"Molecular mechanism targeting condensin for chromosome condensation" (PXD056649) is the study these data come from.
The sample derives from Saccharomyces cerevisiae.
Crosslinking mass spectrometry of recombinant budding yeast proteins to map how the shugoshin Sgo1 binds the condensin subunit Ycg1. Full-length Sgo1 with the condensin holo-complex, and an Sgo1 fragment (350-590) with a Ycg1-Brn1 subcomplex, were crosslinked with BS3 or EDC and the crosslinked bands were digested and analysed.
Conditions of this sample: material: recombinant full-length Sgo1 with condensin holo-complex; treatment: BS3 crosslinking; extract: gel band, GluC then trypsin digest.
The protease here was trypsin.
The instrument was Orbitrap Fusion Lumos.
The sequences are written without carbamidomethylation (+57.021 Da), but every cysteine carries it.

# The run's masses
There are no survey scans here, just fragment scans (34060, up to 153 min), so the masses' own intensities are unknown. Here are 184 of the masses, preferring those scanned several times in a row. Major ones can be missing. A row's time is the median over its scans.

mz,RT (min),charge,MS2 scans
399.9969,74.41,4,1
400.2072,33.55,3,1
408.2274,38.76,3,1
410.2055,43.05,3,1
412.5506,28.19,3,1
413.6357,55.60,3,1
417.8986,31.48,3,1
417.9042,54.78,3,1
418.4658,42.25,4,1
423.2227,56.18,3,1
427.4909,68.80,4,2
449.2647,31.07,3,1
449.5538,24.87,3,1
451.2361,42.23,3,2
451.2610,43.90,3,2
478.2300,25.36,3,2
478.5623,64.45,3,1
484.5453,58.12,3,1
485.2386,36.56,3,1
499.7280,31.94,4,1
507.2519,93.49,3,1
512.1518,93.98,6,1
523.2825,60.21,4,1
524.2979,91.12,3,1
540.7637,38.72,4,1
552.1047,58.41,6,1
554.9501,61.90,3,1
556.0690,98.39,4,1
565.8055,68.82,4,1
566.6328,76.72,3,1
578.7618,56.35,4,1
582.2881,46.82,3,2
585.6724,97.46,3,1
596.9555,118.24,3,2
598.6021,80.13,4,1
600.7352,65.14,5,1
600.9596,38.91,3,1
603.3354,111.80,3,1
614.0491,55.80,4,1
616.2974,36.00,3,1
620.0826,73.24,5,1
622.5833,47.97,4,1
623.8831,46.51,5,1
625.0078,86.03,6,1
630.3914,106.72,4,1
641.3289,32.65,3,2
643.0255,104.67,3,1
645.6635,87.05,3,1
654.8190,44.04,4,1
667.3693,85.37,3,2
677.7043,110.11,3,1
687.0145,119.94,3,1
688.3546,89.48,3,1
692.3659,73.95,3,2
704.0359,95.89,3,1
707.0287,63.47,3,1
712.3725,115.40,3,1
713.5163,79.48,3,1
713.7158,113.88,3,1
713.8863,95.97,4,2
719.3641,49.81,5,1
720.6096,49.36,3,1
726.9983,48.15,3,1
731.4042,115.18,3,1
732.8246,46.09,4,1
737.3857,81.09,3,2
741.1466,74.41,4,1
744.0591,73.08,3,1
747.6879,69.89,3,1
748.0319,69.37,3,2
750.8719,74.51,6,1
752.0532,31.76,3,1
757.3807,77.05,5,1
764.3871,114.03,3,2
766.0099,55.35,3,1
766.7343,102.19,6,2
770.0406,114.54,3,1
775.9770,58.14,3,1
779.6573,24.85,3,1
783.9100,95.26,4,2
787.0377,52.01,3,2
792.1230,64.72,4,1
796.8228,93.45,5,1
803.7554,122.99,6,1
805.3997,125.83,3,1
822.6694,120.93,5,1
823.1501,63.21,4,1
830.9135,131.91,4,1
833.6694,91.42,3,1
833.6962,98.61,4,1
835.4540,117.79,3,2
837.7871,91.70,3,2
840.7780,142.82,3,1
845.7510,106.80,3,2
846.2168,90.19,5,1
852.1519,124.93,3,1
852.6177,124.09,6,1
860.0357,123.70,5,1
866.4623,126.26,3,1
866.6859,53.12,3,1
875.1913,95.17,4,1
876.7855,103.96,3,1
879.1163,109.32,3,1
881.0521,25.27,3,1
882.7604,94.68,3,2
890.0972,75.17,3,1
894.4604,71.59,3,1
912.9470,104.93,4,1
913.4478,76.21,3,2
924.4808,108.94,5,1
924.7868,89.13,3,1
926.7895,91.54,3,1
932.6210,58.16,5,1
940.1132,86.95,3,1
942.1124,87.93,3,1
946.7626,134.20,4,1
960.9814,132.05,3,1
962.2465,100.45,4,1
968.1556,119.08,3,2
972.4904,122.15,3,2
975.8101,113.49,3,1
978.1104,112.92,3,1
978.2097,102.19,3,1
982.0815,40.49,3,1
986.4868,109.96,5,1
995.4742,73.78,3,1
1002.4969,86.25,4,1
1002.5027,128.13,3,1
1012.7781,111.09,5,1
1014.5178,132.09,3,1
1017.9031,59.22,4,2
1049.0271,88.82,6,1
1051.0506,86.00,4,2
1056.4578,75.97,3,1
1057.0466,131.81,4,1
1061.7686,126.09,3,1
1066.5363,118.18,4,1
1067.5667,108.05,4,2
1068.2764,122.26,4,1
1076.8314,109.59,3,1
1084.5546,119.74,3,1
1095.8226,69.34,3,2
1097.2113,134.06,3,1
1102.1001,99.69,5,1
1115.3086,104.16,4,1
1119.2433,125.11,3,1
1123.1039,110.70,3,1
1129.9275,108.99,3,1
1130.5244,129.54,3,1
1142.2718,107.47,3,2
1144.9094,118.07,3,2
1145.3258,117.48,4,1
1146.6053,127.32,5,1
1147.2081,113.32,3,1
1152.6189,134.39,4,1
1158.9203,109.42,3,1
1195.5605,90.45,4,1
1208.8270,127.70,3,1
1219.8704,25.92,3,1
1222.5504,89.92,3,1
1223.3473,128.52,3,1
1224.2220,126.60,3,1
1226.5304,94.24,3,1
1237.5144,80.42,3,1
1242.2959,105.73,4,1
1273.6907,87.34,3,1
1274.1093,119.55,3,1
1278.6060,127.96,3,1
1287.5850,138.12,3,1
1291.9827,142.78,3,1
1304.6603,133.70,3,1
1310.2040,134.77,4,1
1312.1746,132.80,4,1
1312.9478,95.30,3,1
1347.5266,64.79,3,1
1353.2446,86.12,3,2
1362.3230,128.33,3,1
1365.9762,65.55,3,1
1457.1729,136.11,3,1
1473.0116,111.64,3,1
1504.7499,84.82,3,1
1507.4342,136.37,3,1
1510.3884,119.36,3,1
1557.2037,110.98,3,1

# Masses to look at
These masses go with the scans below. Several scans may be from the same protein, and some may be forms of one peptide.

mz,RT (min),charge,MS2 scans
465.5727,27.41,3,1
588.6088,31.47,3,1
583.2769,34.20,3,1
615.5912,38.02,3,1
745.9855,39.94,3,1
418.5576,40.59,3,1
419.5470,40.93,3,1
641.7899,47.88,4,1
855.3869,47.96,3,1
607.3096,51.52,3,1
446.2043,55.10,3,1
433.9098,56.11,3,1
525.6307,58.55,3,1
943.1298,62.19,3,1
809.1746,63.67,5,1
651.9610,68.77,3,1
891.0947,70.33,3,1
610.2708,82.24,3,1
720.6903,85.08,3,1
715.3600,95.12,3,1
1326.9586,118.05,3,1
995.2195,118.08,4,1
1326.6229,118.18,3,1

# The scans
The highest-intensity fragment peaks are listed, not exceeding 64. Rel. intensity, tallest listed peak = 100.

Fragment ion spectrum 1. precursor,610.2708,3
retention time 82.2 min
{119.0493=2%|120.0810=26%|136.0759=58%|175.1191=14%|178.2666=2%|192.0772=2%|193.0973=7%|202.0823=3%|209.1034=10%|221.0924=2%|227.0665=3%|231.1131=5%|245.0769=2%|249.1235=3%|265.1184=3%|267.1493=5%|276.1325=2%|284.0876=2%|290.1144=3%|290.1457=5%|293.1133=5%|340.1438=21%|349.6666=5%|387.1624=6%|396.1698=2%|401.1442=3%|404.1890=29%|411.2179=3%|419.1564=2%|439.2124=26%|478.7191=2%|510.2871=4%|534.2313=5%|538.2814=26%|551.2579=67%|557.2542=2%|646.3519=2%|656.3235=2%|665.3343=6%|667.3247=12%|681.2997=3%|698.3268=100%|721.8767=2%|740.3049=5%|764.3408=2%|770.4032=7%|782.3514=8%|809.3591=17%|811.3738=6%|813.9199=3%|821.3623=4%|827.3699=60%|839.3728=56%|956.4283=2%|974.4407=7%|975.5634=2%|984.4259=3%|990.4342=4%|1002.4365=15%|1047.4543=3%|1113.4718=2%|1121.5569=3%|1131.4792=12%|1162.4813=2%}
Rank 1: AHMVVEDGYEFFNDR (almost certain)
Source protein: Serine/threonine-protein phosphatase PP-Z1 (PPZ1, P26570) (or a close relative)
Annotation: 120.0810 is immonium F, 136.0759 is immonium Y, 175.1191 is y1, 193.0973 is internal GY-CO, 209.1034 is b2, 221.0924 is internal GY, 227.0665 is internal ED-H2O, 245.0769 is internal ED, 265.1184 is internal YE-CO, 276.1325 is y4++, 290.1457 is y2, 293.1133 is internal YE, 340.1438 is b3, 349.6666 is y5++, 387.1624 is y3-NH3, 404.1890 is y3, 411.2179 is a4, 439.2124 is b4, 510.2871 is a5, 534.2313 is y4-NH3, 538.2814 is b5, 551.2579 is y4, 667.3247 is b6, 681.2997 is y5-NH3, 698.3268 is y5, 764.3408 is b7-H2O, 782.3514 is b7, 809.3591 is y6-H2O, 811.3738 is a8, 821.3623 is b8-H2O, 827.3699 is y6, 839.3728 is b8, 974.4407 is a9, 984.4259 is b9-H2O, 990.4342 is y7, 1002.4365 is b9, 1047.4543 is y8, 1113.4718 is b10-H2O, 1131.4792 is b10, 1162.4813 is y9

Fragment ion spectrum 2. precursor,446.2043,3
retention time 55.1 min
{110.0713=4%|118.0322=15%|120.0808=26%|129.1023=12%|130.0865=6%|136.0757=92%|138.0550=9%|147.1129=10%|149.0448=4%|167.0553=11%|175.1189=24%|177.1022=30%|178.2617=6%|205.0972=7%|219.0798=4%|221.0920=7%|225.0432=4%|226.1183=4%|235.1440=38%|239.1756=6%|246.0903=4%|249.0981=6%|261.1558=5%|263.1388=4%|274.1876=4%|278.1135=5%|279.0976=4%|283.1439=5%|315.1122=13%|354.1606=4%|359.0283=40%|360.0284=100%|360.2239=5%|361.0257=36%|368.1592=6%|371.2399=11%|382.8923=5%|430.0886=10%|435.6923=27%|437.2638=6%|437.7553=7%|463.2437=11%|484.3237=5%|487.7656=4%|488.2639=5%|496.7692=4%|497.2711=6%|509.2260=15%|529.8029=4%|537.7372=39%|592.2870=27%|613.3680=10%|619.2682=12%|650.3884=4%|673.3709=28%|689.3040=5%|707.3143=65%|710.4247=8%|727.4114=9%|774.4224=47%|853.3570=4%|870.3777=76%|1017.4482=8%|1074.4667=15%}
Rank 1: VYGFYDECKR (almost certain)
Source protein: Serine/threonine-protein phosphatase PP-Z1 (PPZ1, P26570) (or a close relative)
Annotation: 120.0808 is immonium F, 136.0757 is immonium Y, 175.1189 is y1, 177.1022 is internal GF-CO, 205.0972 is internal GF, 221.0920 is internal YG, 235.1440 is a2, 263.1388 is b2, 279.0976 is internal YD, 354.1606 is y5++, 368.1592 is internal YGF, 435.6923 is y6++, 463.2437 is y3, 509.2260 is y7++, 537.7372 is y8++, 592.2870 is y4, 619.2682 is y9++, 689.3040 is y5-H2O, 707.3143 is y5, 853.3570 is y6-NH3, 870.3777 is y6, 1017.4482 is y7, 1074.4667 is y8

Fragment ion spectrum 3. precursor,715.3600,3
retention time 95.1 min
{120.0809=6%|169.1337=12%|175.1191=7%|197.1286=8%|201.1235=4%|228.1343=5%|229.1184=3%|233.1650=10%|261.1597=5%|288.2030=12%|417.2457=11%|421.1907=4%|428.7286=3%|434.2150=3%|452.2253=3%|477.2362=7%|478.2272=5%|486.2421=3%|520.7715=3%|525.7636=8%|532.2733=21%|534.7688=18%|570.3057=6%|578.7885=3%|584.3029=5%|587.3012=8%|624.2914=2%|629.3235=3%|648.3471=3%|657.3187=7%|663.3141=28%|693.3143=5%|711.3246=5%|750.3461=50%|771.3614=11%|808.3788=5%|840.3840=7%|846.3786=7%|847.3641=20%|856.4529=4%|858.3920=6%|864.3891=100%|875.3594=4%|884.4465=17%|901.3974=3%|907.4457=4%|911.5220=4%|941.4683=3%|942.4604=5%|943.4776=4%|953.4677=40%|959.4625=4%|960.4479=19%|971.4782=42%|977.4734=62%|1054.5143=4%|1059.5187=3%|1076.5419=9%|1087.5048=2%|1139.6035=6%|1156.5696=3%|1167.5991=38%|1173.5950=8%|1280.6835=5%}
Rank 1: IFCVHGGLSPVLNSMDEIR (almost certain)
Source protein: Serine/threonine-protein phosphatase PP-Z1 (PPZ1, P26570) (or a close relative)
Annotation: 120.0809 is immonium F, 169.1337 is internal PV-CO, 175.1191 is y1, 197.1286 is internal PV, 201.1235 is internal LS, 228.1343 is internal LN, 233.1650 is a2, 261.1597 is b2, 288.2030 is y2, 417.2457 is y3, 421.1907 is b3, 477.2362 is b9-H2O++, 486.2421 is b9++, 525.7636 is b10-H2O++, 532.2733 is y4, 534.7688 is b10++, 578.7885 is y10-NH3++, 584.3029 is b11++, 587.3012 is y10++, 629.3235 is a5, 657.3187 is b5, 663.3141 is y5, 750.3461 is y6, 771.3614 is b7, 846.3786 is y7-H2O, 847.3641 is y7-NH3, 856.4529 is a8, 864.3891 is y7, 884.4465 is b8, 942.4604 is y17++, 943.4776 is a9, 953.4677 is b9-H2O, 959.4625 is y8-H2O, 960.4479 is y8-NH3, 971.4782 is b9, 977.4734 is y8, 1059.5187 is y9-NH3, 1076.5419 is y9, 1139.6035 is a11, 1156.5696 is y10-NH3, 1167.5991 is b11, 1173.5950 is y10, 1280.6835 is b12

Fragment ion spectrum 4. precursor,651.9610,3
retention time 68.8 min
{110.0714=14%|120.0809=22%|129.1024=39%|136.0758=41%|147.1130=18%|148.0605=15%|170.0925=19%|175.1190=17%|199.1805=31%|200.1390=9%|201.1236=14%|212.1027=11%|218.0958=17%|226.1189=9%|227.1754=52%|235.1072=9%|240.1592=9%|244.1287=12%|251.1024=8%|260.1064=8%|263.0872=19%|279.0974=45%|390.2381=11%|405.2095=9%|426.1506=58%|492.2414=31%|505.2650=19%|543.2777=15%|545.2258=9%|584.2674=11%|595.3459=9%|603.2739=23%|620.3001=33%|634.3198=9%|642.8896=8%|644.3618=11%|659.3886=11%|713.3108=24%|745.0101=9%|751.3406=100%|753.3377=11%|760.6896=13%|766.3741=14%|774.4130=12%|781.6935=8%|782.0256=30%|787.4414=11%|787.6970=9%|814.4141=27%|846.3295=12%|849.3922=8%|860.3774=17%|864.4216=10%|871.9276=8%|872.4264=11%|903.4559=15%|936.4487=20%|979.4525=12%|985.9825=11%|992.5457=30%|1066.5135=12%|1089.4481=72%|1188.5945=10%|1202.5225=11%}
Rank 1: KDPNEEFNDIMQSSGNK picked at isotope +1 (almost certain)
Source protein: Serine/threonine-protein phosphatase PP-Z1 (PPZ1, P26570)
Annotation: 120.0809 is immonium F, 129.1024 is y1-H2O, 147.1130 is y1, 226.1189 is b2-H2O, 244.1287 is b2, 405.2095 is y4, 492.2414 is y5, 545.2258 is b9++, 584.2674 is b5, 603.2739 is y6-NH3, 620.3001 is y6, 713.3108 is b6, 751.3406 is y7, 860.3774 is b7, 864.4216 is y8, 979.4525 is y9, 1089.4481 is b9, 1202.5225 is b10

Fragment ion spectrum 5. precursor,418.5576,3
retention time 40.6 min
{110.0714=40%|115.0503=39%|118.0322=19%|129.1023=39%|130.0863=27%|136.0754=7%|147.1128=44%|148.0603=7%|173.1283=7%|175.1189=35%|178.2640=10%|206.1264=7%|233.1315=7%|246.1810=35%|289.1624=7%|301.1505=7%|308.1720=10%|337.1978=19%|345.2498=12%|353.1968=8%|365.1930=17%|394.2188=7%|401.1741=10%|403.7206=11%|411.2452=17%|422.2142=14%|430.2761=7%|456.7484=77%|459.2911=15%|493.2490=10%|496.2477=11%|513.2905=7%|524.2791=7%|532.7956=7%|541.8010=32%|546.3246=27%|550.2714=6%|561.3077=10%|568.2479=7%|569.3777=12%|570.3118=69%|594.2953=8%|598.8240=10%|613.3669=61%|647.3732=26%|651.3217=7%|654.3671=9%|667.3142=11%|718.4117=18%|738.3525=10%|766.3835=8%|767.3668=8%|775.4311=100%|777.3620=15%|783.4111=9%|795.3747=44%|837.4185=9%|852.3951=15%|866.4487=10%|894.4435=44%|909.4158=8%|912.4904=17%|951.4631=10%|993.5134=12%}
Rank 1: GGGGLHGATSNVVK (almost certain)
Source protein: Uncharacterized protein YBR225W (YBR225W, P38321)
Annotation: 110.0714 is immonium H, 115.0503 is b2, 129.1023 is y1-H2O, 130.0863 is y1-NH3, 147.1128 is y1, 173.1283 is y3++, 246.1810 is y2, 301.1505 is internal SNV, 308.1720 is internal GLH, 345.2498 is y3, 365.1930 is internal GGLH, 456.7484 is y9++, 459.2911 is y4, 513.2905 is y10++, 532.7956 is y11-H2O++, 541.8010 is y11++, 546.3246 is y5, 561.3077 is y12-H2O++, 570.3118 is y12++, 598.8240 is y13++, 647.3732 is y6, 718.4117 is y7, 775.4311 is y8, 777.3620 is b10-H2O, 795.3747 is b10, 909.4158 is b11, 912.4904 is y9

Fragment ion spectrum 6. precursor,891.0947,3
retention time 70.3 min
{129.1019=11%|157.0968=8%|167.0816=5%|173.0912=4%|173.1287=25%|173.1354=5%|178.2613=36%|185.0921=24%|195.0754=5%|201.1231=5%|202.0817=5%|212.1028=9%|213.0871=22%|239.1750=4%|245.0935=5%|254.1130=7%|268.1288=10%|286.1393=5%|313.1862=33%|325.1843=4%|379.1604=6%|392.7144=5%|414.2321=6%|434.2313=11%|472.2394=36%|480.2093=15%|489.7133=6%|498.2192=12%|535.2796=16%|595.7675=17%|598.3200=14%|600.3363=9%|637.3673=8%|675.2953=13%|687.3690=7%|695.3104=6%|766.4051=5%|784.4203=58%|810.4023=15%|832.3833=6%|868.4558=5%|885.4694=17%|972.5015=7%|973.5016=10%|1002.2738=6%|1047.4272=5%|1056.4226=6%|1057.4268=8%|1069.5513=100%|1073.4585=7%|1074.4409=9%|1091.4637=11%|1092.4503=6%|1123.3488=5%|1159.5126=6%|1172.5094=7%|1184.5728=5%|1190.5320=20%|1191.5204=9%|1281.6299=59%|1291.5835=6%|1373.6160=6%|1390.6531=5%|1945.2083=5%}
Rank 1: SLPSSSTTNTNSNVPDPSTPSKPNLE (highly likely)
Source protein: Serine/threonine-protein phosphatase PP-Z1 (PPZ1, P26570)
Annotation: 157.0968 is internal PS-CO, 167.0816 is internal PS-H2O, 173.1287 is a2, 185.0921 is internal PS, 201.1231 is b2, 202.0817 is internal NS, 212.1028 is internal PN, 213.0871 is internal PD, 268.1288 is internal PST-H2O, 286.1393 is internal PST, 313.1862 is internal PSK, 392.7144 is y7++, 414.2321 is internal TPSK, 434.2313 is y8-H2O++, 472.2394 is b5, 498.2192 is internal PDPST, 535.2796 is y10++, 598.3200 is internal PSTPSK, 600.3363 is y5, 637.3673 is internal PSKPNL, 687.3690 is y6, 766.4051 is y7-H2O, 784.4203 is y7, 885.4694 is y8, 972.5015 is y9, 1069.5513 is y10, 1159.5126 is b12-H2O, 1184.5728 is y11, 1281.6299 is y12, 1291.5835 is b13, 1373.6160 is b14-NH3, 1390.6531 is b14

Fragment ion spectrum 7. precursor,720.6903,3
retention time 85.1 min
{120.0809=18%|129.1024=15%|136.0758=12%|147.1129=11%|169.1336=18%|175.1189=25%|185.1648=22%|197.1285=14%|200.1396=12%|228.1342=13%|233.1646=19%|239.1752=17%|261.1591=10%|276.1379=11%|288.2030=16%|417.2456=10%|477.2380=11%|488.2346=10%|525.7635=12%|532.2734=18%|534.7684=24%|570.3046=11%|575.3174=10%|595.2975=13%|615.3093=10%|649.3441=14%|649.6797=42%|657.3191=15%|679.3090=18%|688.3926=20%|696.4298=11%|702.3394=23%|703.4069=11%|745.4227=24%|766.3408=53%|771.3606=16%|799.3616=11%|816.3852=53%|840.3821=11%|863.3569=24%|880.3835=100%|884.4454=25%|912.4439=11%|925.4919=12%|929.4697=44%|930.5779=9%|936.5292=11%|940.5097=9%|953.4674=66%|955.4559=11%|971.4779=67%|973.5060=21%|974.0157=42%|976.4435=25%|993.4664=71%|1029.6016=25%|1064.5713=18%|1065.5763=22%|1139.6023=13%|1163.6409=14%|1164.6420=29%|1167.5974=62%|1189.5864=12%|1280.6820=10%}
Compared with scan 3, the neutral mass is about 15.99 Da heavier. Shared peaks include that scan's b9, b10++, b11, b12, y1, y2, y3 and y4. Shifted by that mass: that scan's y5 to 679.3090, y6 to 766.3408, y7 to 880.3835, y8 to 993.4664, y10 to 1189.5864.
Rank 1: IFCVHGGLSPVLNSM[Oxidation]DEIR (almost certain)
Source protein: Serine/threonine-protein phosphatase PP-Z1 (PPZ1, P26570) (or a close relative)
Annotation: 120.0809 is immonium F, 169.1336 is internal PV-CO, 175.1189 is y1, 197.1285 is internal PV, 200.1396 is internal LN-CO, 228.1342 is internal LN, 233.1646 is a2, 261.1591 is b2, 288.2030 is y2, 417.2456 is y3, 477.2380 is b9-H2O++, 488.2346 is y8-H2O++, 525.7635 is b10-H2O++, 532.2734 is y4, 534.7684 is b10++, 595.2975 is y10++, 615.3093 is y5-CH4SO, 657.3191 is b5, 679.3090 is y5, 702.3394 is y6-CH4SO, 766.3408 is y6, 771.3606 is b7, 816.3852 is y7-CH4SO, 863.3569 is y7-NH3, 880.3835 is y7, 884.4454 is b8, 929.4697 is y8-CH4SO, 953.4674 is b9-H2O, 971.4779 is b9, 976.4435 is y8-NH3, 993.4664 is y8, 1139.6023 is a11, 1167.5974 is b11, 1189.5864 is y10, 1280.6820 is b12

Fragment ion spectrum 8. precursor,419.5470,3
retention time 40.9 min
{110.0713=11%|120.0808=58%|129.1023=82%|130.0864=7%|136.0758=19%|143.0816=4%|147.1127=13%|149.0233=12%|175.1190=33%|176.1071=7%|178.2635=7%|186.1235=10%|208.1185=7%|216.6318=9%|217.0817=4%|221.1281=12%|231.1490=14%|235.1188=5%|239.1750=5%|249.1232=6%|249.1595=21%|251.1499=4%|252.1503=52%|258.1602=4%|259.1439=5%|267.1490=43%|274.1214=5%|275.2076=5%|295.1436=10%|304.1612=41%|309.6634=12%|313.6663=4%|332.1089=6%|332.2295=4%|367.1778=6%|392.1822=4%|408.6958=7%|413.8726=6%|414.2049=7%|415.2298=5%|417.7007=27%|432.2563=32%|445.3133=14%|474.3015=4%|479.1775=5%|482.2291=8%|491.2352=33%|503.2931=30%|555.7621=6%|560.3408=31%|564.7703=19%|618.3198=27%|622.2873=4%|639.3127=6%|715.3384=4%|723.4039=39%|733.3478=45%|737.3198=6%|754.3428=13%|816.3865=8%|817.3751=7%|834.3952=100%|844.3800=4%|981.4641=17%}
Rank 1: KFFTDDAKER (almost certain)
Source protein: Uncharacterized protein YBR225W (YBR225W, P38321)
Annotation: 120.0808 is immonium F, 175.1190 is y1, 208.1185 is y3-NH3++, 216.6318 is y3++, 217.0817 is internal TD, 221.1281 is internal FT-CO, 249.1232 is internal FT, 252.1503 is y4++, 258.1602 is b2-H2O, 259.1439 is b2-NH3, 267.1490 is internal FF-CO, 295.1436 is internal FF, 304.1612 is y2, 309.6634 is y5++, 332.1089 is internal TDD, 367.1778 is y6++, 408.6958 is y7-H2O++, 413.8726 is p-NH3+++, 414.2049 is p-NH3+++ isotope, 415.2298 is y3-NH3, 417.7007 is y7++, 432.2563 is y3, 479.1775 is internal FTDD, 482.2291 is y8-H2O++, 491.2352 is y8++, 503.2931 is y4, 555.7621 is y9-H2O++, 564.7703 is y9++, 618.3198 is y5, 622.2873 is b5-NH3, 639.3127 is b5, 715.3384 is y6-H2O, 733.3478 is y6, 737.3198 is b6-NH3, 754.3428 is b6, 816.3865 is y7-H2O, 817.3751 is y7-NH3, 834.3952 is y7, 981.4641 is y8

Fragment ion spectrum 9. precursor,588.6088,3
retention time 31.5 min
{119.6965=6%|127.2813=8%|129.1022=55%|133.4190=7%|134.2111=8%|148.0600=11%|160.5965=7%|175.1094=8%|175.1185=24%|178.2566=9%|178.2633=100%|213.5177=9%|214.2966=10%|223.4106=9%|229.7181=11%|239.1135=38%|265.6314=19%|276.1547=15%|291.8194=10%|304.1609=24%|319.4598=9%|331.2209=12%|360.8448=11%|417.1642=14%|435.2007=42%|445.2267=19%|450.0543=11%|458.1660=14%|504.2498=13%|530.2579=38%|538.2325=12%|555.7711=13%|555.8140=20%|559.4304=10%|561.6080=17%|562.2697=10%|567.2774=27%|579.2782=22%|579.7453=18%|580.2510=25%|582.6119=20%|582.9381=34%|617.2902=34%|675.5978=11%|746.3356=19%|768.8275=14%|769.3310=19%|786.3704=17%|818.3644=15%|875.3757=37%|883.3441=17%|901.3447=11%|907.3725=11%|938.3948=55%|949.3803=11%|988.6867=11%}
Rank 1: KVM[Oxidation]EQKEEESPEER (almost certain)
Source protein: General negative regulator of transcription subunit 3 (NOT3, P06102)
Annotation: 175.1185 is y1, 265.6314 is y4++, 304.1609 is y2, 445.2267 is b7++, 504.2498 is b4, 530.2579 is y4, 567.2774 is p-CH4SO+++, 582.6119 is p-H2O+++, 582.9381 is p-NH3+++, 617.2902 is y5, 746.3356 is y6, 768.8275 is y12++, 769.3310 is y12++ isotope, 818.3644 is y13++, 875.3757 is y7

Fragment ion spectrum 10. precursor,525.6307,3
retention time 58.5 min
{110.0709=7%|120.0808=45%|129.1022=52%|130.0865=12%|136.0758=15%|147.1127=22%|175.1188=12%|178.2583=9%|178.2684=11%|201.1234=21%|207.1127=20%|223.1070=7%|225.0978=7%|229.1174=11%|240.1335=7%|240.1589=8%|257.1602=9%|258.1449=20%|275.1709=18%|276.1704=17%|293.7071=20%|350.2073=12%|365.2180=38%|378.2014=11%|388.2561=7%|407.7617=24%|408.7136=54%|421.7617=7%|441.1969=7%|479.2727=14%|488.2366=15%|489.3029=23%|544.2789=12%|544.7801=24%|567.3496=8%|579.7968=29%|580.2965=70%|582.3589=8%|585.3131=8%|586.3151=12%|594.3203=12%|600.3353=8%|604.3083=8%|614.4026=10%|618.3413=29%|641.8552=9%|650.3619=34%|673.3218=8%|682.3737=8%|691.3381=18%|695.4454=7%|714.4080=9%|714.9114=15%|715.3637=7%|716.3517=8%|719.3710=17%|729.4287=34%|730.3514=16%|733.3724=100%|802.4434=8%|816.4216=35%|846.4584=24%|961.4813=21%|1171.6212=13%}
Rank 1: FKKPIDIDETIQK (almost certain)
Source protein: Serine/threonine-protein phosphatase PP-Z1 (PPZ1, P26570)
Annotation: 120.0808 is immonium F, 129.1022 is y1-H2O, 130.0865 is y1-NH3, 147.1127 is y1, 201.1234 is internal ID-CO, 229.1174 is internal ID, 257.1602 is y2-H2O, 258.1449 is y2-NH3, 275.1709 is y2, 276.1704 is b2, 365.2180 is b6++, 388.2561 is y3, 421.7617 is b7++, 479.2727 is b8++, 489.3029 is y4, 585.3131 is b10-H2O++, 586.3151 is y10++, 594.3203 is b10++, 600.3353 is y5-H2O, 614.4026 is b5, 618.3413 is y5, 641.8552 is b11-H2O++, 650.3619 is y11++, 714.4080 is y12++, 714.9114 is y12++ isotope, 715.3637 is y6-H2O, 716.3517 is y6-NH3, 729.4287 is b6, 733.3724 is y6, 846.4584 is y7, 961.4813 is y8, 1171.6212 is y10

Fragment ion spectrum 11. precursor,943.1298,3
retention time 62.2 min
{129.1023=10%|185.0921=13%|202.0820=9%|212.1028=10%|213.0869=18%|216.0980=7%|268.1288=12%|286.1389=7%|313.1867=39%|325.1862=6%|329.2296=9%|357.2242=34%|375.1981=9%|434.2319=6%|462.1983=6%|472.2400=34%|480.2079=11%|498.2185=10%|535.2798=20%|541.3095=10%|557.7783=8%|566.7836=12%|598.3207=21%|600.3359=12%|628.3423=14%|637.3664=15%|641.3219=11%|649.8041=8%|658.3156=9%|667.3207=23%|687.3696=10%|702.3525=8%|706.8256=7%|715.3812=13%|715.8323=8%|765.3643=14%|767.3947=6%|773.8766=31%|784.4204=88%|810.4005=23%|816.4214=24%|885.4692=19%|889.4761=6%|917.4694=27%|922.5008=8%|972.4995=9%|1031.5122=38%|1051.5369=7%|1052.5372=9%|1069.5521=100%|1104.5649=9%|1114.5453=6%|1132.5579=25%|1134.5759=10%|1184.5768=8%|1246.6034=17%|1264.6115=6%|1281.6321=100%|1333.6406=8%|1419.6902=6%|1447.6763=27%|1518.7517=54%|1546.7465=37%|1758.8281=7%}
Relative to scan 6, the neutral mass is about 156.11 Da heavier. The peaks in common include that scan's y6, y7, y8, y9, y10, y10++, y11 and y12. Moved by the same mass: that scan's b2 to 357.2242 (b3 here), b5 to 628.3423 (b6 here), b13 to 1447.6763 (b14 here), b14 to 1546.7465 (b15 here).
Rank 1: RSLPSSSTTNTNSNVPDPSTPSKPNLE (almost certain)
Source protein: Serine/threonine-protein phosphatase PP-Z1 (PPZ1, P26570)
Annotation: 185.0921 is internal PS, 202.0820 is internal NS, 212.1028 is internal PN, 213.0869 is internal PD, 216.0980 is internal TN, 268.1288 is internal PST-H2O, 286.1389 is internal PST, 313.1867 is internal PSK, 325.1862 is internal PNL, 329.2296 is a3, 357.2242 is b3, 434.2319 is y8-H2O++, 472.2400 is y4, 498.2185 is internal PDPST, 535.2798 is y10++, 541.3095 is b5, 557.7783 is b11-H2O++, 566.7836 is b11++, 598.3207 is internal PSTPSK, 600.3359 is y5, 628.3423 is b6, 637.3664 is internal PSKPNL, 641.3219 is y12++, 658.3156 is b13-H2O++, 667.3207 is b13++, 687.3696 is y6, 715.8323 is b14-NH3++, 765.3643 is b15-NH3++, 767.3947 is y7-NH3, 773.8766 is b15++, 784.4204 is y7, 816.4214 is b8, 885.4692 is y8, 889.4761 is a9, 917.4694 is b9, 972.4995 is y9, 1031.5122 is b10, 1051.5369 is y10-H2O, 1069.5521 is y10, 1104.5649 is a11, 1132.5579 is b11, 1184.5768 is y11, 1246.6034 is b12, 1264.6115 is y12-NH3, 1281.6321 is y12, 1333.6406 is b13, 1419.6902 is a14, 1447.6763 is b14, 1518.7517 is a15, 1546.7465 is b15, 1758.8281 is b17

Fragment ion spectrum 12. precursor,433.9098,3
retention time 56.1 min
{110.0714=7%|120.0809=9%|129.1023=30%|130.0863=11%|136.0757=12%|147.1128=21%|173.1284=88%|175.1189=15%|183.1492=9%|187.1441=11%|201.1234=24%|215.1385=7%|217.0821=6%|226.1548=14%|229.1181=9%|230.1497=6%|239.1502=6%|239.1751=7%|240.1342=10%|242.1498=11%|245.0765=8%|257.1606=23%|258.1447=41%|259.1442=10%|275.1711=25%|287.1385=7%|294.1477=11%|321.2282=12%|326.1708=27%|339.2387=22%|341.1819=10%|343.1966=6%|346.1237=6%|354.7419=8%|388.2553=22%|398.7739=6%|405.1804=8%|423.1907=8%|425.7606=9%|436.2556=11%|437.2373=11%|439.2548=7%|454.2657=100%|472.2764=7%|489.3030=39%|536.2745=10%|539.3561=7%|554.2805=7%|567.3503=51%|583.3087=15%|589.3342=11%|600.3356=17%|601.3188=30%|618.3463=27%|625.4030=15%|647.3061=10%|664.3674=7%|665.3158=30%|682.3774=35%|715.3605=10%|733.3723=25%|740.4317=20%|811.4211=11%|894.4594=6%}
Relative to scan 10, the neutral mass is about 275.16 Da lighter. The peaks in common include scan 10's y1, y2, y3, y4, y5 and y6. Shifted by that mass: scan 10's b5 to 339.2387 (b3 here), b6 to 454.2657 (b4 here).
Rank 1: KPIDIDETIQK (almost certain)
Source protein: Serine/threonine-protein phosphatase PP-Z1 (PPZ1, P26570)
Annotation: 129.1023 is y1-H2O, 130.0863 is y1-NH3, 147.1128 is y1, 187.1441 is internal TI-CO, 201.1234 is internal ID-CO, 215.1385 is internal TI, 217.0821 is internal DE-CO, 226.1548 is b2, 229.1181 is internal ID, 242.1498 is internal IQ, 245.0765 is internal DE, 257.1606 is y2-H2O, 258.1447 is y2-NH3, 275.1711 is y2, 321.2282 is b3-H2O, 326.1708 is internal PID, 339.2387 is b3, 343.1966 is internal TIQ, 346.1237 is internal DET, 388.2553 is y3, 436.2556 is b4-H2O, 437.2373 is b4-NH3, 439.2548 is internal PIDI, 454.2657 is b4, 472.2764 is y4-NH3, 489.3030 is y4, 539.3561 is a5, 554.2805 is internal PIDID, 567.3503 is b5, 600.3356 is y5-H2O, 601.3188 is y5-NH3, 618.3463 is y5, 664.3674 is b6-H2O, 682.3774 is b6, 715.3605 is y6-H2O, 733.3723 is y6, 811.4211 is b7, 894.4594 is b8-H2O

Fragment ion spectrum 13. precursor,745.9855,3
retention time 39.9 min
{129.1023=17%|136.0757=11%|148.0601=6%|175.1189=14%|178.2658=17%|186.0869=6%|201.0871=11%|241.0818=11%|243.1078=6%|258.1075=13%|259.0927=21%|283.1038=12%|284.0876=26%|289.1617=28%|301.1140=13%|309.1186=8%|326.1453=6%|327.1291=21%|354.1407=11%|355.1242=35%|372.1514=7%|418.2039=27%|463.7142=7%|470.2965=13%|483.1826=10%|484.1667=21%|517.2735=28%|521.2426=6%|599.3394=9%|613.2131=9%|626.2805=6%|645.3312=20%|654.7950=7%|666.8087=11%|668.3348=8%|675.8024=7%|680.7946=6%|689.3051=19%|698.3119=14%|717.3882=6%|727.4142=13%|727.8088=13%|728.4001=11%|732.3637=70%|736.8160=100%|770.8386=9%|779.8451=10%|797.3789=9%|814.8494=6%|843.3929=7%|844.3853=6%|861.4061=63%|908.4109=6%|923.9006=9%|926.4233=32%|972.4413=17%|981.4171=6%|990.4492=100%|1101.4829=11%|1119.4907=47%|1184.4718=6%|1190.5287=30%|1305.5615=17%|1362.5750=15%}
Rank 1: KSDVTHEEPNNGSYSSNNQE (highly likely)
Source protein: Serine/threonine-protein phosphatase PP-Z1 (PPZ1, P26570)
Annotation: 136.0757 is immonium Y, 148.0601 is y1, 258.1075 is y2-H2O, 259.0927 is y2-NH3, 326.1453 is internal PNN, 372.1514 is y3-H2O, 463.7142 is b8++, 626.2805 is b11++, 654.7950 is b12++, 668.3348 is b6, 689.3051 is b13-H2O++, 698.3119 is b13++, 770.8386 is b14-H2O++, 779.8451 is b14++, 797.3789 is b7, 814.8494 is b15-NH3++, 908.4109 is b8-H2O, 923.9006 is b17++, 926.4233 is b8

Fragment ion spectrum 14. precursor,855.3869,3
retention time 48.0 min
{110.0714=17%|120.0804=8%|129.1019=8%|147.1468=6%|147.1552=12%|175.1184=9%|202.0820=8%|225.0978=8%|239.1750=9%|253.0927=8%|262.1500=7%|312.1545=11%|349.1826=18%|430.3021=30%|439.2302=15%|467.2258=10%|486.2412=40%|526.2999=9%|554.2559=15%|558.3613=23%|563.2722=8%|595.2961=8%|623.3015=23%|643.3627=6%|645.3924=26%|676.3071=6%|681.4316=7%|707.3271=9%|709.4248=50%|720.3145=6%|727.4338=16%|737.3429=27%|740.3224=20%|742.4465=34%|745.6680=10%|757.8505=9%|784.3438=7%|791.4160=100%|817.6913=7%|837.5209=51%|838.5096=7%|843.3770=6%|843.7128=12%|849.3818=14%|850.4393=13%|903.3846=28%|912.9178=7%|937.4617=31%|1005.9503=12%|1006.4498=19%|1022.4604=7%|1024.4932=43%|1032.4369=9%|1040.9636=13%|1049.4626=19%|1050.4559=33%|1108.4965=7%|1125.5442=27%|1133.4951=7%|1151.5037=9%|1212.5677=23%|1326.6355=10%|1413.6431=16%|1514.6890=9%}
Rank 1: LTDHSGEYFTSNSTSSLNHHSSR (almost certain)
Source protein: Serine/threonine-protein phosphatase PP-Z1 (PPZ1, P26570)
Annotation: 110.0714 is immonium H, 120.0804 is immonium F, 175.1184 is y1, 202.0820 is internal SN, 225.0978 is internal HS, 253.0927 is internal DH, 262.1500 is y2, 312.1545 is y5++, 349.1826 is y3, 439.2302 is a4, 467.2258 is b4, 486.2412 is y4, 554.2559 is b5, 563.2722 is y10++, 623.3015 is y5, 707.3271 is y13++, 720.3145 is b13++, 737.3429 is y6, 740.3224 is b7, 745.6680 is y20+++, 757.8505 is y14++, 817.6913 is y22+++, 849.3818 is p-H2O+++, 850.4393 is y7, 903.3846 is b8, 912.9178 is y16++, 937.4617 is y8, 1005.9503 is y18++, 1006.4498 is y18++ isotope, 1022.4604 is a9, 1024.4932 is y9, 1032.4369 is b9-H2O, 1040.9636 is y19-NH3++, 1049.4626 is y19++, 1050.4559 is b9, 1108.4965 is b20++, 1125.5442 is y10, 1133.4951 is b10-H2O, 1151.5037 is b10, 1212.5677 is y11, 1413.6431 is y13, 1514.6890 is y14

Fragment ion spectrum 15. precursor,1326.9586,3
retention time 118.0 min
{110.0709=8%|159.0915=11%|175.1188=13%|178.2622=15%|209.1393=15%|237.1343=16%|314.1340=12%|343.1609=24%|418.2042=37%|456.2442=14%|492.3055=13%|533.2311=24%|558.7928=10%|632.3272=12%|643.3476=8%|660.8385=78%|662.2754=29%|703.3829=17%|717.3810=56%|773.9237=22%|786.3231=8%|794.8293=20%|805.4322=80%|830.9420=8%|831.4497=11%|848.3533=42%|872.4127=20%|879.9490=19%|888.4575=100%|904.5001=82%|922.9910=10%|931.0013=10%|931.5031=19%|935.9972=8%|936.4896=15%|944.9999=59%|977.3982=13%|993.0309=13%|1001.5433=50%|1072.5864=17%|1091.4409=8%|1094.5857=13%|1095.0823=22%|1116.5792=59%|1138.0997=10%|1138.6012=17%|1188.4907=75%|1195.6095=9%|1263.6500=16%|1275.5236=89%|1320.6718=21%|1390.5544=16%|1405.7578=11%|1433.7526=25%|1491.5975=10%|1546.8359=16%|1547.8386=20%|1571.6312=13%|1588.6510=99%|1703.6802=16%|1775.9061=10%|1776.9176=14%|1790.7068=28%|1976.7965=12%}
Rank 1: HVVRPTDVPDFGLINDLLWSDPTDSPNEWEDNER picked at isotope +1 (almost certain)
Source protein: Serine/threonine-protein phosphatase PP-Z1 (PPZ1, P26570)
Annotation: 110.0709 is immonium H, 159.0915 is immonium W, 175.1188 is y1, 209.1393 is a2, 237.1343 is b2, 314.1340 is internal PTD, 343.1609 is internal IND, 418.2042 is y3, 456.2442 is internal LIND, 492.3055 is b4, 533.2311 is y4, 558.7928 is b10++, 632.3272 is b11++, 643.3476 is internal PDFGLI, 660.8385 is b12++, 662.2754 is y5, 717.3810 is b13++, 773.9237 is b14++, 786.3231 is y13-NH3++, 794.8293 is y13++, 805.4322 is b7, 830.9420 is b15++, 831.4497 is b15++ isotope, 848.3533 is y6, 879.9490 is b16-NH3++, 888.4575 is b16++, 904.5001 is b8, 935.9972 is b17-H2O++, 936.4896 is b17-NH3++, 944.9999 is b17++, 977.3982 is y7, 993.0309 is b18-NH3++, 1001.5433 is b9, 1091.4409 is y8, 1094.5857 is b19++, 1095.0823 is b19++ isotope, 1116.5792 is b10, 1138.0997 is b20++, 1138.6012 is b20++ isotope, 1188.4907 is y9, 1195.6095 is b21++, 1263.6500 is b11, 1275.5236 is y10, 1320.6718 is b12, 1390.5544 is y11, 1405.7578 is a13, 1433.7526 is b13, 1491.5975 is y12, 1546.8359 is b14, 1547.8386 is b14 isotope, 1571.6312 is y13-NH3, 1588.6510 is y13, 1703.6802 is y14, 1775.9061 is b16, 1776.9176 is b16 isotope, 1790.7068 is y15, 1976.7965 is y16

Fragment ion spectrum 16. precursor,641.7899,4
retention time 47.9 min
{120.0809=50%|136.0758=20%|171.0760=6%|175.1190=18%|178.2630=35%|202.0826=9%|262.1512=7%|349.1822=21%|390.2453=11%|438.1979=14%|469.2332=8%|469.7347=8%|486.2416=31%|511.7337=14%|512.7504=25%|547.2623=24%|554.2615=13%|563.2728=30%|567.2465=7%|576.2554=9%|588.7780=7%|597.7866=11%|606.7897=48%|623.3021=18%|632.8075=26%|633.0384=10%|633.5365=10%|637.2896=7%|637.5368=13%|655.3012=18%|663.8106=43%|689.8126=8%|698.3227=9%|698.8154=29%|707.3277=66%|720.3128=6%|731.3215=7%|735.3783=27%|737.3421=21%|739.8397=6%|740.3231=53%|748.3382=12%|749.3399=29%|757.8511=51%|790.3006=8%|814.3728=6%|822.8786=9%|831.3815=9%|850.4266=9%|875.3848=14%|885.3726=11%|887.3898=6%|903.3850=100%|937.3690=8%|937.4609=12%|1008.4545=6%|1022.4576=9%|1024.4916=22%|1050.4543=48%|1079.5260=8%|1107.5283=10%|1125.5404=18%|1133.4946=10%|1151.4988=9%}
The same neutral mass as scan 14, in a different charge state and at about the same time. The peaks in common include that scan's y6, y7, y8, y9, y10, y10++, y13++ and y14++.
Rank 1: LTDHSGEYFTSNSTSSLNHHSSR (almost certain)
Source protein: Serine/threonine-protein phosphatase PP-Z1 (PPZ1, P26570)
Annotation: 120.0809 is immonium F, 136.0758 is immonium Y, 175.1190 is y1, 202.0826 is internal SN, 262.1512 is y2, 349.1822 is y3, 469.2332 is y8++, 469.7347 is y8++ isotope, 486.2416 is y4, 512.7504 is y9++, 554.2615 is b5, 563.2728 is y10++, 567.2465 is b10-H2O++, 576.2554 is b10++, 597.7866 is y11-H2O++, 606.7897 is y11++, 623.3021 is y5, 637.2896 is p-H2O++++, 637.5368 is p-NH3++++, 655.3012 is y12-NH3++, 663.8106 is y12++, 698.3227 is y13-H2O++, 698.8154 is y13-NH3++, 707.3277 is y13++, 720.3128 is b13++, 737.3421 is y6, 740.3231 is b7, 749.3399 is y14-NH3++, 757.8511 is y14++, 822.8786 is y15-NH3++, 831.3815 is y15++, 850.4266 is y7, 875.3848 is a8, 885.3726 is b8-H2O, 903.3850 is b8, 937.4609 is y8, 1022.4576 is a9, 1024.4916 is y9, 1050.4543 is b9, 1107.5283 is y10-H2O, 1125.5404 is y10, 1133.4946 is b10-H2O, 1151.4988 is b10

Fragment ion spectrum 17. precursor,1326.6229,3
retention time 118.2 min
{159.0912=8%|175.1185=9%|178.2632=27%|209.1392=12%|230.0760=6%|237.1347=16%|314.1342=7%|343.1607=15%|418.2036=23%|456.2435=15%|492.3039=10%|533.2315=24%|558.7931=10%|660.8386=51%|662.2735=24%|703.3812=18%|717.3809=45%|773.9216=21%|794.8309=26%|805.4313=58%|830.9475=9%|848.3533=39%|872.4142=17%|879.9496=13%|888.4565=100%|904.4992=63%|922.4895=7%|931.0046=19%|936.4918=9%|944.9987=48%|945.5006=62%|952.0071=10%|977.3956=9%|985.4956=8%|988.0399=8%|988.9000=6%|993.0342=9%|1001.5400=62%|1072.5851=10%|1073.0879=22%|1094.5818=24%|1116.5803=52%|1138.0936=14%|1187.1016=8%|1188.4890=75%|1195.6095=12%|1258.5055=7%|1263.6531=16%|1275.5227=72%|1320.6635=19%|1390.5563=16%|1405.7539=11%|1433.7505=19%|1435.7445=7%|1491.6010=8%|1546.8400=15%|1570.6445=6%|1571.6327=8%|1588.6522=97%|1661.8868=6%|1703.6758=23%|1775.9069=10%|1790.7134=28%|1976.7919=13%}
Rank 1: HVVRPTDVPDFGLINDLLWSDPTDSPNEWEDNER (almost certain)
Source protein: Serine/threonine-protein phosphatase PP-Z1 (PPZ1, P26570)
Annotation: 159.0912 is immonium W, 175.1185 is y1, 209.1392 is a2, 230.0760 is internal ND, 237.1347 is b2, 314.1342 is internal PTD, 343.1607 is internal IND, 418.2036 is y3, 456.2435 is internal LIND, 492.3039 is b4, 533.2315 is y4, 558.7931 is b10++, 660.8386 is b12++, 662.2735 is y5, 717.3809 is b13++, 773.9216 is b14++, 794.8309 is y13++, 805.4313 is b7, 830.9475 is b15++, 848.3533 is y6, 879.9496 is b16-NH3++, 888.4565 is b16++, 904.4992 is b8, 936.4918 is b17-NH3++, 944.9987 is b17++, 945.5006 is b17++ isotope, 977.3956 is y7, 988.9000 is y16++, 993.0342 is b18-NH3++, 1094.5818 is b19++, 1116.5803 is b10, 1138.0936 is b20++, 1187.1016 is b21-NH3++, 1188.4890 is y9, 1195.6095 is b21++, 1258.5055 is y10-NH3, 1263.6531 is b11, 1275.5227 is y10, 1320.6635 is b12, 1390.5563 is y11, 1405.7539 is a13, 1433.7505 is b13, 1491.6010 is y12, 1546.8400 is b14, 1570.6445 is y13-H2O, 1571.6327 is y13-NH3, 1588.6522 is y13, 1703.6758 is y14, 1775.9069 is b16, 1790.7134 is y15, 1976.7919 is y16

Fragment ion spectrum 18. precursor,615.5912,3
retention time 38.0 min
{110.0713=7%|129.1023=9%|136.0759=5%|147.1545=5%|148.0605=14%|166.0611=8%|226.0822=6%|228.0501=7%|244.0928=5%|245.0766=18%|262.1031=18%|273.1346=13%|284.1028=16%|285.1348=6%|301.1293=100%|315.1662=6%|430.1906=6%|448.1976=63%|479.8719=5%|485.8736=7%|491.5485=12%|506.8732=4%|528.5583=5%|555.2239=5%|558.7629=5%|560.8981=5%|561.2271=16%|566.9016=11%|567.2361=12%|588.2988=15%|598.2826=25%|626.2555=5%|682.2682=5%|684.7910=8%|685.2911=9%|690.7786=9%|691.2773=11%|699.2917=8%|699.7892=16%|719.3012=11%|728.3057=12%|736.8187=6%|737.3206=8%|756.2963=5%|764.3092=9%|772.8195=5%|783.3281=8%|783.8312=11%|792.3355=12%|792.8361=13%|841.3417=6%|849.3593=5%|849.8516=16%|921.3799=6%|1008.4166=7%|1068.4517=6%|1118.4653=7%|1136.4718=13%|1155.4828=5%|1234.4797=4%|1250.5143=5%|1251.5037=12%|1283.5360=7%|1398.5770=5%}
Rank 1: YHFPSSSHSHSNSQNE (almost certain)
Source protein: Serine/threonine-protein phosphatase PP-Z1 (PPZ1, P26570)
Annotation: 110.0713 is immonium H, 136.0759 is immonium Y, 148.0605 is y1, 244.0928 is y2-H2O, 245.0766 is y2-NH3, 262.1031 is y2, 273.1346 is a2, 285.1348 is internal HF, 301.1293 is b2, 430.1906 is b3-H2O, 448.1976 is b3, 684.7910 is b12++, 685.2911 is b12++ isotope, 690.7786 is y13-NH3++, 691.2773 is y13-NH3++ isotope, 699.2917 is y13++, 728.3057 is b13++, 764.3092 is y14-NH3++, 772.8195 is y14++, 783.3281 is b14-H2O++, 783.8312 is b14-NH3++, 792.3355 is b14++, 792.8361 is b14++ isotope, 841.3417 is y15++, 849.3593 is b15++

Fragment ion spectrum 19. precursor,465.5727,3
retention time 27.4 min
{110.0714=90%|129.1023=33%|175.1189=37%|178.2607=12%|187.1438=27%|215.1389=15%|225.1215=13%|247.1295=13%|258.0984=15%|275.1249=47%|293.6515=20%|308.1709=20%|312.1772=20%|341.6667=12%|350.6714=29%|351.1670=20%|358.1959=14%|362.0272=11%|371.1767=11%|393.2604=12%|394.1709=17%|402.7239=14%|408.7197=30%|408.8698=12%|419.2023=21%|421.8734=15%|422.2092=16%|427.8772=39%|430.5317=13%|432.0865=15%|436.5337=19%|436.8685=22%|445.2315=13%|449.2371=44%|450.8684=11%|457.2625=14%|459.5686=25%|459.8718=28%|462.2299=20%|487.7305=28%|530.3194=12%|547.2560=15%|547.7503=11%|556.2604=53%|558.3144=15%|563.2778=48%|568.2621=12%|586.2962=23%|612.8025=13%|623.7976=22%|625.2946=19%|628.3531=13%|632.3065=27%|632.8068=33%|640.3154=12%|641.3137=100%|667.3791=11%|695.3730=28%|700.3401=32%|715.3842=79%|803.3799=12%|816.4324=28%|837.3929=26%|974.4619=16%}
Rank 1: IGLHHHHTSNNK (almost certain)
Source protein: Uncharacterized protein YBR225W (YBR225W, P38321)
Annotation: 110.0714 is immonium H, 129.1023 is y1-H2O, 247.1295 is internal HH-CO, 275.1249 is internal HH, 308.1709 is internal GLH, 341.6667 is y6-H2O++, 350.6714 is y6++, 371.1767 is y9+++, 408.8698 is y10+++, 419.2023 is y7++, 427.8772 is y11+++, 445.2315 is internal GLHH, 459.5686 is p-H2O+++, 462.2299 is y4, 487.7305 is y8++, 530.3194 is a5, 547.2560 is y9-H2O++, 547.7503 is y9-NH3++, 556.2604 is y9++, 558.3144 is b5, 563.2778 is y5, 612.8025 is y10++, 632.3065 is y11-H2O++, 632.8068 is y11-H2O++ isotope, 641.3137 is y11++, 667.3791 is a6, 695.3730 is b6, 700.3401 is y6, 837.3929 is y7, 974.4619 is y8

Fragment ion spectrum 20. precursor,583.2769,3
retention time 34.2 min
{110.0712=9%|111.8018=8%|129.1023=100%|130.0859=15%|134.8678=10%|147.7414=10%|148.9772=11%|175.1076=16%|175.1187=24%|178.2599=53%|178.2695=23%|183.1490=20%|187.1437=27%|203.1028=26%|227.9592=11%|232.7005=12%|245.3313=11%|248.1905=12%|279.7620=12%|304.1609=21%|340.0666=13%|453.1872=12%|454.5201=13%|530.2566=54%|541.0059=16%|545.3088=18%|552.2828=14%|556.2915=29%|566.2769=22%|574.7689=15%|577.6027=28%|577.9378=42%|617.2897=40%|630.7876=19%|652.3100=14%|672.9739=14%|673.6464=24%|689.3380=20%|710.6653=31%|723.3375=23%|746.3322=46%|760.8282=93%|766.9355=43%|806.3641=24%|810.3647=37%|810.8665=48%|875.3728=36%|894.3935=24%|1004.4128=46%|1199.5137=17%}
Against scan 9, this peptide measures about 16.00 Da lighter. The peaks in common include that scan's y1, y2, y4, y5, y6 and y7. Moved by the same mass, divided by the ion's charge: that scan's y12++ to 760.8282, y13++ to 810.3647.
Rank 1: KVMEQKEEESPEER (almost certain)
Source protein: General negative regulator of transcription subunit 3 (NOT3, P06102)
Annotation: 175.1187 is y1, 304.1609 is y2, 530.2566 is y4, 577.6027 is p-NH3+++, 577.9378 is p-NH3+++ isotope, 617.2897 is y5, 630.7876 is y10++, 746.3322 is y6, 760.8282 is y12++, 810.3647 is y13++, 810.8665 is y13++ isotope, 875.3728 is y7, 1004.4128 is y8

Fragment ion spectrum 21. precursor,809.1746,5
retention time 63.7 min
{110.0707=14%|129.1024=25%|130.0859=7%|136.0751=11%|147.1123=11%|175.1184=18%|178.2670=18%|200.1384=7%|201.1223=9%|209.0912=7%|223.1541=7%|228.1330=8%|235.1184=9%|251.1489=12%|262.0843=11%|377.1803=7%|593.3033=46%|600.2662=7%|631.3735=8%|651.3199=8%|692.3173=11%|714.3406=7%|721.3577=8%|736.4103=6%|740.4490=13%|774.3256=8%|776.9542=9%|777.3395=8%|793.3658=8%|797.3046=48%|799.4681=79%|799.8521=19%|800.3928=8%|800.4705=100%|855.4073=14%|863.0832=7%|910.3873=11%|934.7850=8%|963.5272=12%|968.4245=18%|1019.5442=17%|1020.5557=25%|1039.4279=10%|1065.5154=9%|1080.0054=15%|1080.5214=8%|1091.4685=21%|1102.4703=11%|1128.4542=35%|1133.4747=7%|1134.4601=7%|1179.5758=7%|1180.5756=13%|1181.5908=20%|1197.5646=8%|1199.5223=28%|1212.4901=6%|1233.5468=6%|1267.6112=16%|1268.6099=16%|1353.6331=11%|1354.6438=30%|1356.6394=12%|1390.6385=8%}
Rank 1: HISNDDDIENSSQLSDIHASMENVNDKNNNITDSKK (more likely than not); else HISNDDDIENSSQLSNIHASMENVNDKNNNITDSKK picked at isotope +1 (less likely)
Annotation for the leading candidate: 110.0707 is immonium H, 129.1024 is y1-H2O, 130.0859 is y1-NH3, 147.1123 is y1, 223.1541 is a2, 251.1489 is b2, 797.3046 is b7, 863.0832 is y23+++, 910.3873 is b8, 934.7850 is y25+++, 1039.4279 is b9, 1080.0054 is y19++

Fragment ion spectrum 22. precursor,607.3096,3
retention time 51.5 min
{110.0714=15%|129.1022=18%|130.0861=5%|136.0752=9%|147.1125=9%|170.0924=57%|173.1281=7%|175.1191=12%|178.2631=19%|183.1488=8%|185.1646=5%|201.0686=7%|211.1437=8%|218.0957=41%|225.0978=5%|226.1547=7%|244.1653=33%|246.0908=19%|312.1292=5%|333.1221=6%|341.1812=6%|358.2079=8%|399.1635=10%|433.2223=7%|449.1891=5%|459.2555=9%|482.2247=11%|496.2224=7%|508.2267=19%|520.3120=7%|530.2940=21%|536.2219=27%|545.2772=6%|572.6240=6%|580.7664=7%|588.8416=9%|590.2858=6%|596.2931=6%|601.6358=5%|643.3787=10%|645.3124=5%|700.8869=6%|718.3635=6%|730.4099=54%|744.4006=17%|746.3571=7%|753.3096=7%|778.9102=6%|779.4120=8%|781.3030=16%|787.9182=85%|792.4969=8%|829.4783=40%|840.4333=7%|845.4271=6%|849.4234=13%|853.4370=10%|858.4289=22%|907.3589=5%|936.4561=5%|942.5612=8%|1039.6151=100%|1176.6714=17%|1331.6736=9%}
Rank 1: NMSSSHHPLVSLATNPK (almost certain)
Source protein: General negative regulator of transcription subunit 3 (NOT3, P06102)
Annotation: 110.0714 is immonium H, 129.1022 is y1-H2O, 130.0861 is y1-NH3, 147.1125 is y1, 183.1488 is internal PL-CO, 211.1437 is internal PL, 218.0957 is a2, 225.0978 is internal SH, 226.1547 is y2-H2O, 244.1653 is y2, 246.0908 is b2, 312.1292 is internal SSH, 333.1221 is b3, 341.1812 is y3-NH3, 358.2079 is y3, 399.1635 is internal SSSH, 449.1891 is internal SSHH, 459.2555 is y4, 496.2224 is b9++, 520.3120 is y10++, 530.2940 is y5, 580.7664 is b11-NH3++, 588.8416 is y11++, 601.6358 is p-NH3+++, 643.3787 is y6, 700.8869 is y13++, 730.4099 is y7, 744.4006 is y14++, 753.3096 is a7, 778.9102 is y15-H2O++, 779.4120 is y15-H2O++ isotope, 781.3030 is b7, 787.9182 is y15++, 829.4783 is y8, 853.4370 is y16++, 942.5612 is y9, 1039.6151 is y10, 1176.6714 is y11

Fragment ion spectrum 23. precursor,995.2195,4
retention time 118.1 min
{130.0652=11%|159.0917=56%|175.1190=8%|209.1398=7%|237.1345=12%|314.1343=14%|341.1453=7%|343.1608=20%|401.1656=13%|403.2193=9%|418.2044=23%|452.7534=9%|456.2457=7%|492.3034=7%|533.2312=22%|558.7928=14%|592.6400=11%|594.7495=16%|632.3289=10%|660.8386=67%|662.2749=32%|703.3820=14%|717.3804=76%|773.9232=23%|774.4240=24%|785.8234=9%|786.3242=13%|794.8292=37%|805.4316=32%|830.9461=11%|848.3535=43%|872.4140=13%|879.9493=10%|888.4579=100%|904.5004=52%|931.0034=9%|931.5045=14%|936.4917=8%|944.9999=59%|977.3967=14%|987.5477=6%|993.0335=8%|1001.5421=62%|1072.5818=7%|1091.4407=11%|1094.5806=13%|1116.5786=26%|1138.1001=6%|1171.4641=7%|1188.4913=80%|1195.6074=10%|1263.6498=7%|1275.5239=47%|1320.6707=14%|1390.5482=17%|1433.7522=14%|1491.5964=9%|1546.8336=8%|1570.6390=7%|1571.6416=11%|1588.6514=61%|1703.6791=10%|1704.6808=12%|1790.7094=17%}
The same neutral mass as scan 17, in a different charge state and at about the same time. Recurring here: scan 17's y9, y10, y11, y12, y13, y13++, y14 and y15.
Rank 1: HVVRPTDVPDFGLINDLLWSDPTDSPNEWEDNER (almost certain)
Source protein: Serine/threonine-protein phosphatase PP-Z1 (PPZ1, P26570)
Annotation: 159.0917 is immonium W, 175.1190 is y1, 209.1398 is a2, 237.1345 is b2, 314.1343 is internal PTD, 341.1453 is internal PNE, 343.1608 is internal IND, 401.1656 is internal SDPT, 403.2193 is b7++, 418.2044 is y3, 452.7534 is b8++, 456.2457 is internal LIND, 492.3034 is b4, 533.2312 is y4, 558.7928 is b10++, 592.6400 is b16+++, 594.7495 is y9++, 632.3289 is b11++, 660.8386 is b12++, 662.2749 is y5, 717.3804 is b13++, 773.9232 is b14++, 774.4240 is b14++ isotope, 785.8234 is y13-H2O++, 786.3242 is y13-H2O++ isotope, 794.8292 is y13++, 805.4316 is b7, 830.9461 is b15++, 848.3535 is y6, 879.9493 is b16-NH3++, 888.4579 is b16++, 904.5004 is b8, 936.4917 is b17-NH3++, 944.9999 is b17++, 977.3967 is y7, 993.0335 is b18-NH3++, 1091.4407 is y8, 1094.5806 is b19++, 1116.5786 is b10, 1138.1001 is b20++, 1171.4641 is y9-NH3, 1188.4913 is y9, 1195.6074 is b21++, 1263.6498 is b11, 1275.5239 is y10, 1320.6707 is b12, 1390.5482 is y11, 1433.7522 is b13, 1491.5964 is y12, 1546.8336 is b14, 1570.6390 is y13-H2O, 1571.6416 is y13-H2O isotope, 1588.6514 is y13, 1703.6791 is y14, 1704.6808 is y14 isotope, 1790.7094 is y15

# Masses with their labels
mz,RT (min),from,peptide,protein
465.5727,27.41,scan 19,IGLHHHHTSNNK,YBR225W
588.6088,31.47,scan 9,KVM[Oxidation]EQKEEESPEER,NOT3
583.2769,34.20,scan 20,KVMEQKEEESPEER,NOT3
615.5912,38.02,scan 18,YHFPSSSHSHSNSQNE,PPZ1
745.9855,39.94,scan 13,KSDVTHEEPNNGSYSSNNQE,PPZ1
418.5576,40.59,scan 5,GGGGLHGATSNVVK,YBR225W
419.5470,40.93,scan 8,KFFTDDAKER,YBR225W
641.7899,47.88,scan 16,LTDHSGEYFTSNSTSSLNHHSSR,PPZ1
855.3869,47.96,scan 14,LTDHSGEYFTSNSTSSLNHHSSR,PPZ1
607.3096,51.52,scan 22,NMSSSHHPLVSLATNPK,NOT3
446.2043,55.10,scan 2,VYGFYDECKR,PPZ1 (or a close relative)
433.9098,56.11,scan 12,KPIDIDETIQK,PPZ1
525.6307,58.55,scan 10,FKKPIDIDETIQK,PPZ1
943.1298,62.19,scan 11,RSLPSSSTTNTNSNVPDPSTPSKPNLE,PPZ1
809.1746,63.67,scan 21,HISNDDDIENSSQLSDIHASMENVNDKNNNITDSKK (uncertain),-
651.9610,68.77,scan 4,KDPNEEFNDIMQSSGNK picked at isotope +1,PPZ1
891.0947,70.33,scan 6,SLPSSSTTNTNSNVPDPSTPSKPNLE,PPZ1
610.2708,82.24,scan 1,AHMVVEDGYEFFNDR,PPZ1 (or a close relative)
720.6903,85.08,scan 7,IFCVHGGLSPVLNSM[Oxidation]DEIR,PPZ1 (or a close relative)
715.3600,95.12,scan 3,IFCVHGGLSPVLNSMDEIR,PPZ1 (or a close relative)
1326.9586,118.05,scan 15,HVVRPTDVPDFGLINDLLWSDPTDSPNEWEDNER picked at isotope +1,PPZ1
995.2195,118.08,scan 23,HVVRPTDVPDFGLINDLLWSDPTDSPNEWEDNER,PPZ1
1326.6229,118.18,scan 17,HVVRPTDVPDFGLINDLLWSDPTDSPNEWEDNER,PPZ1

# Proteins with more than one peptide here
- Scans 1, 2, 3, 4, 6, 7, 10, 11, 12, 13, 14, 15, 16, 17, 18 and 23: 12 peptides of Serine/threonine-protein phosphatase PP-Z1 (PPZ1, P26570). These scans cover residues 48-74, 87-102, 208-227, 271-293, 335-351, 357-369, 488-497, 524-576 and 602-616 of its 692 residues. 3 of the peptides could also come from a close relative.
- Scans 5, 8 and 19: 3 peptides of Uncharacterized protein YBR225W (YBR225W, P38321). These scans cover residues 128-139, 175-188 and 498-507 of its 900 residues.
- Scans 9, 20 and 22: 2 peptides of General negative regulator of transcription subunit 3 (NOT3, P06102). These scans cover residues 499-515 and 535-548 of its 836 residues.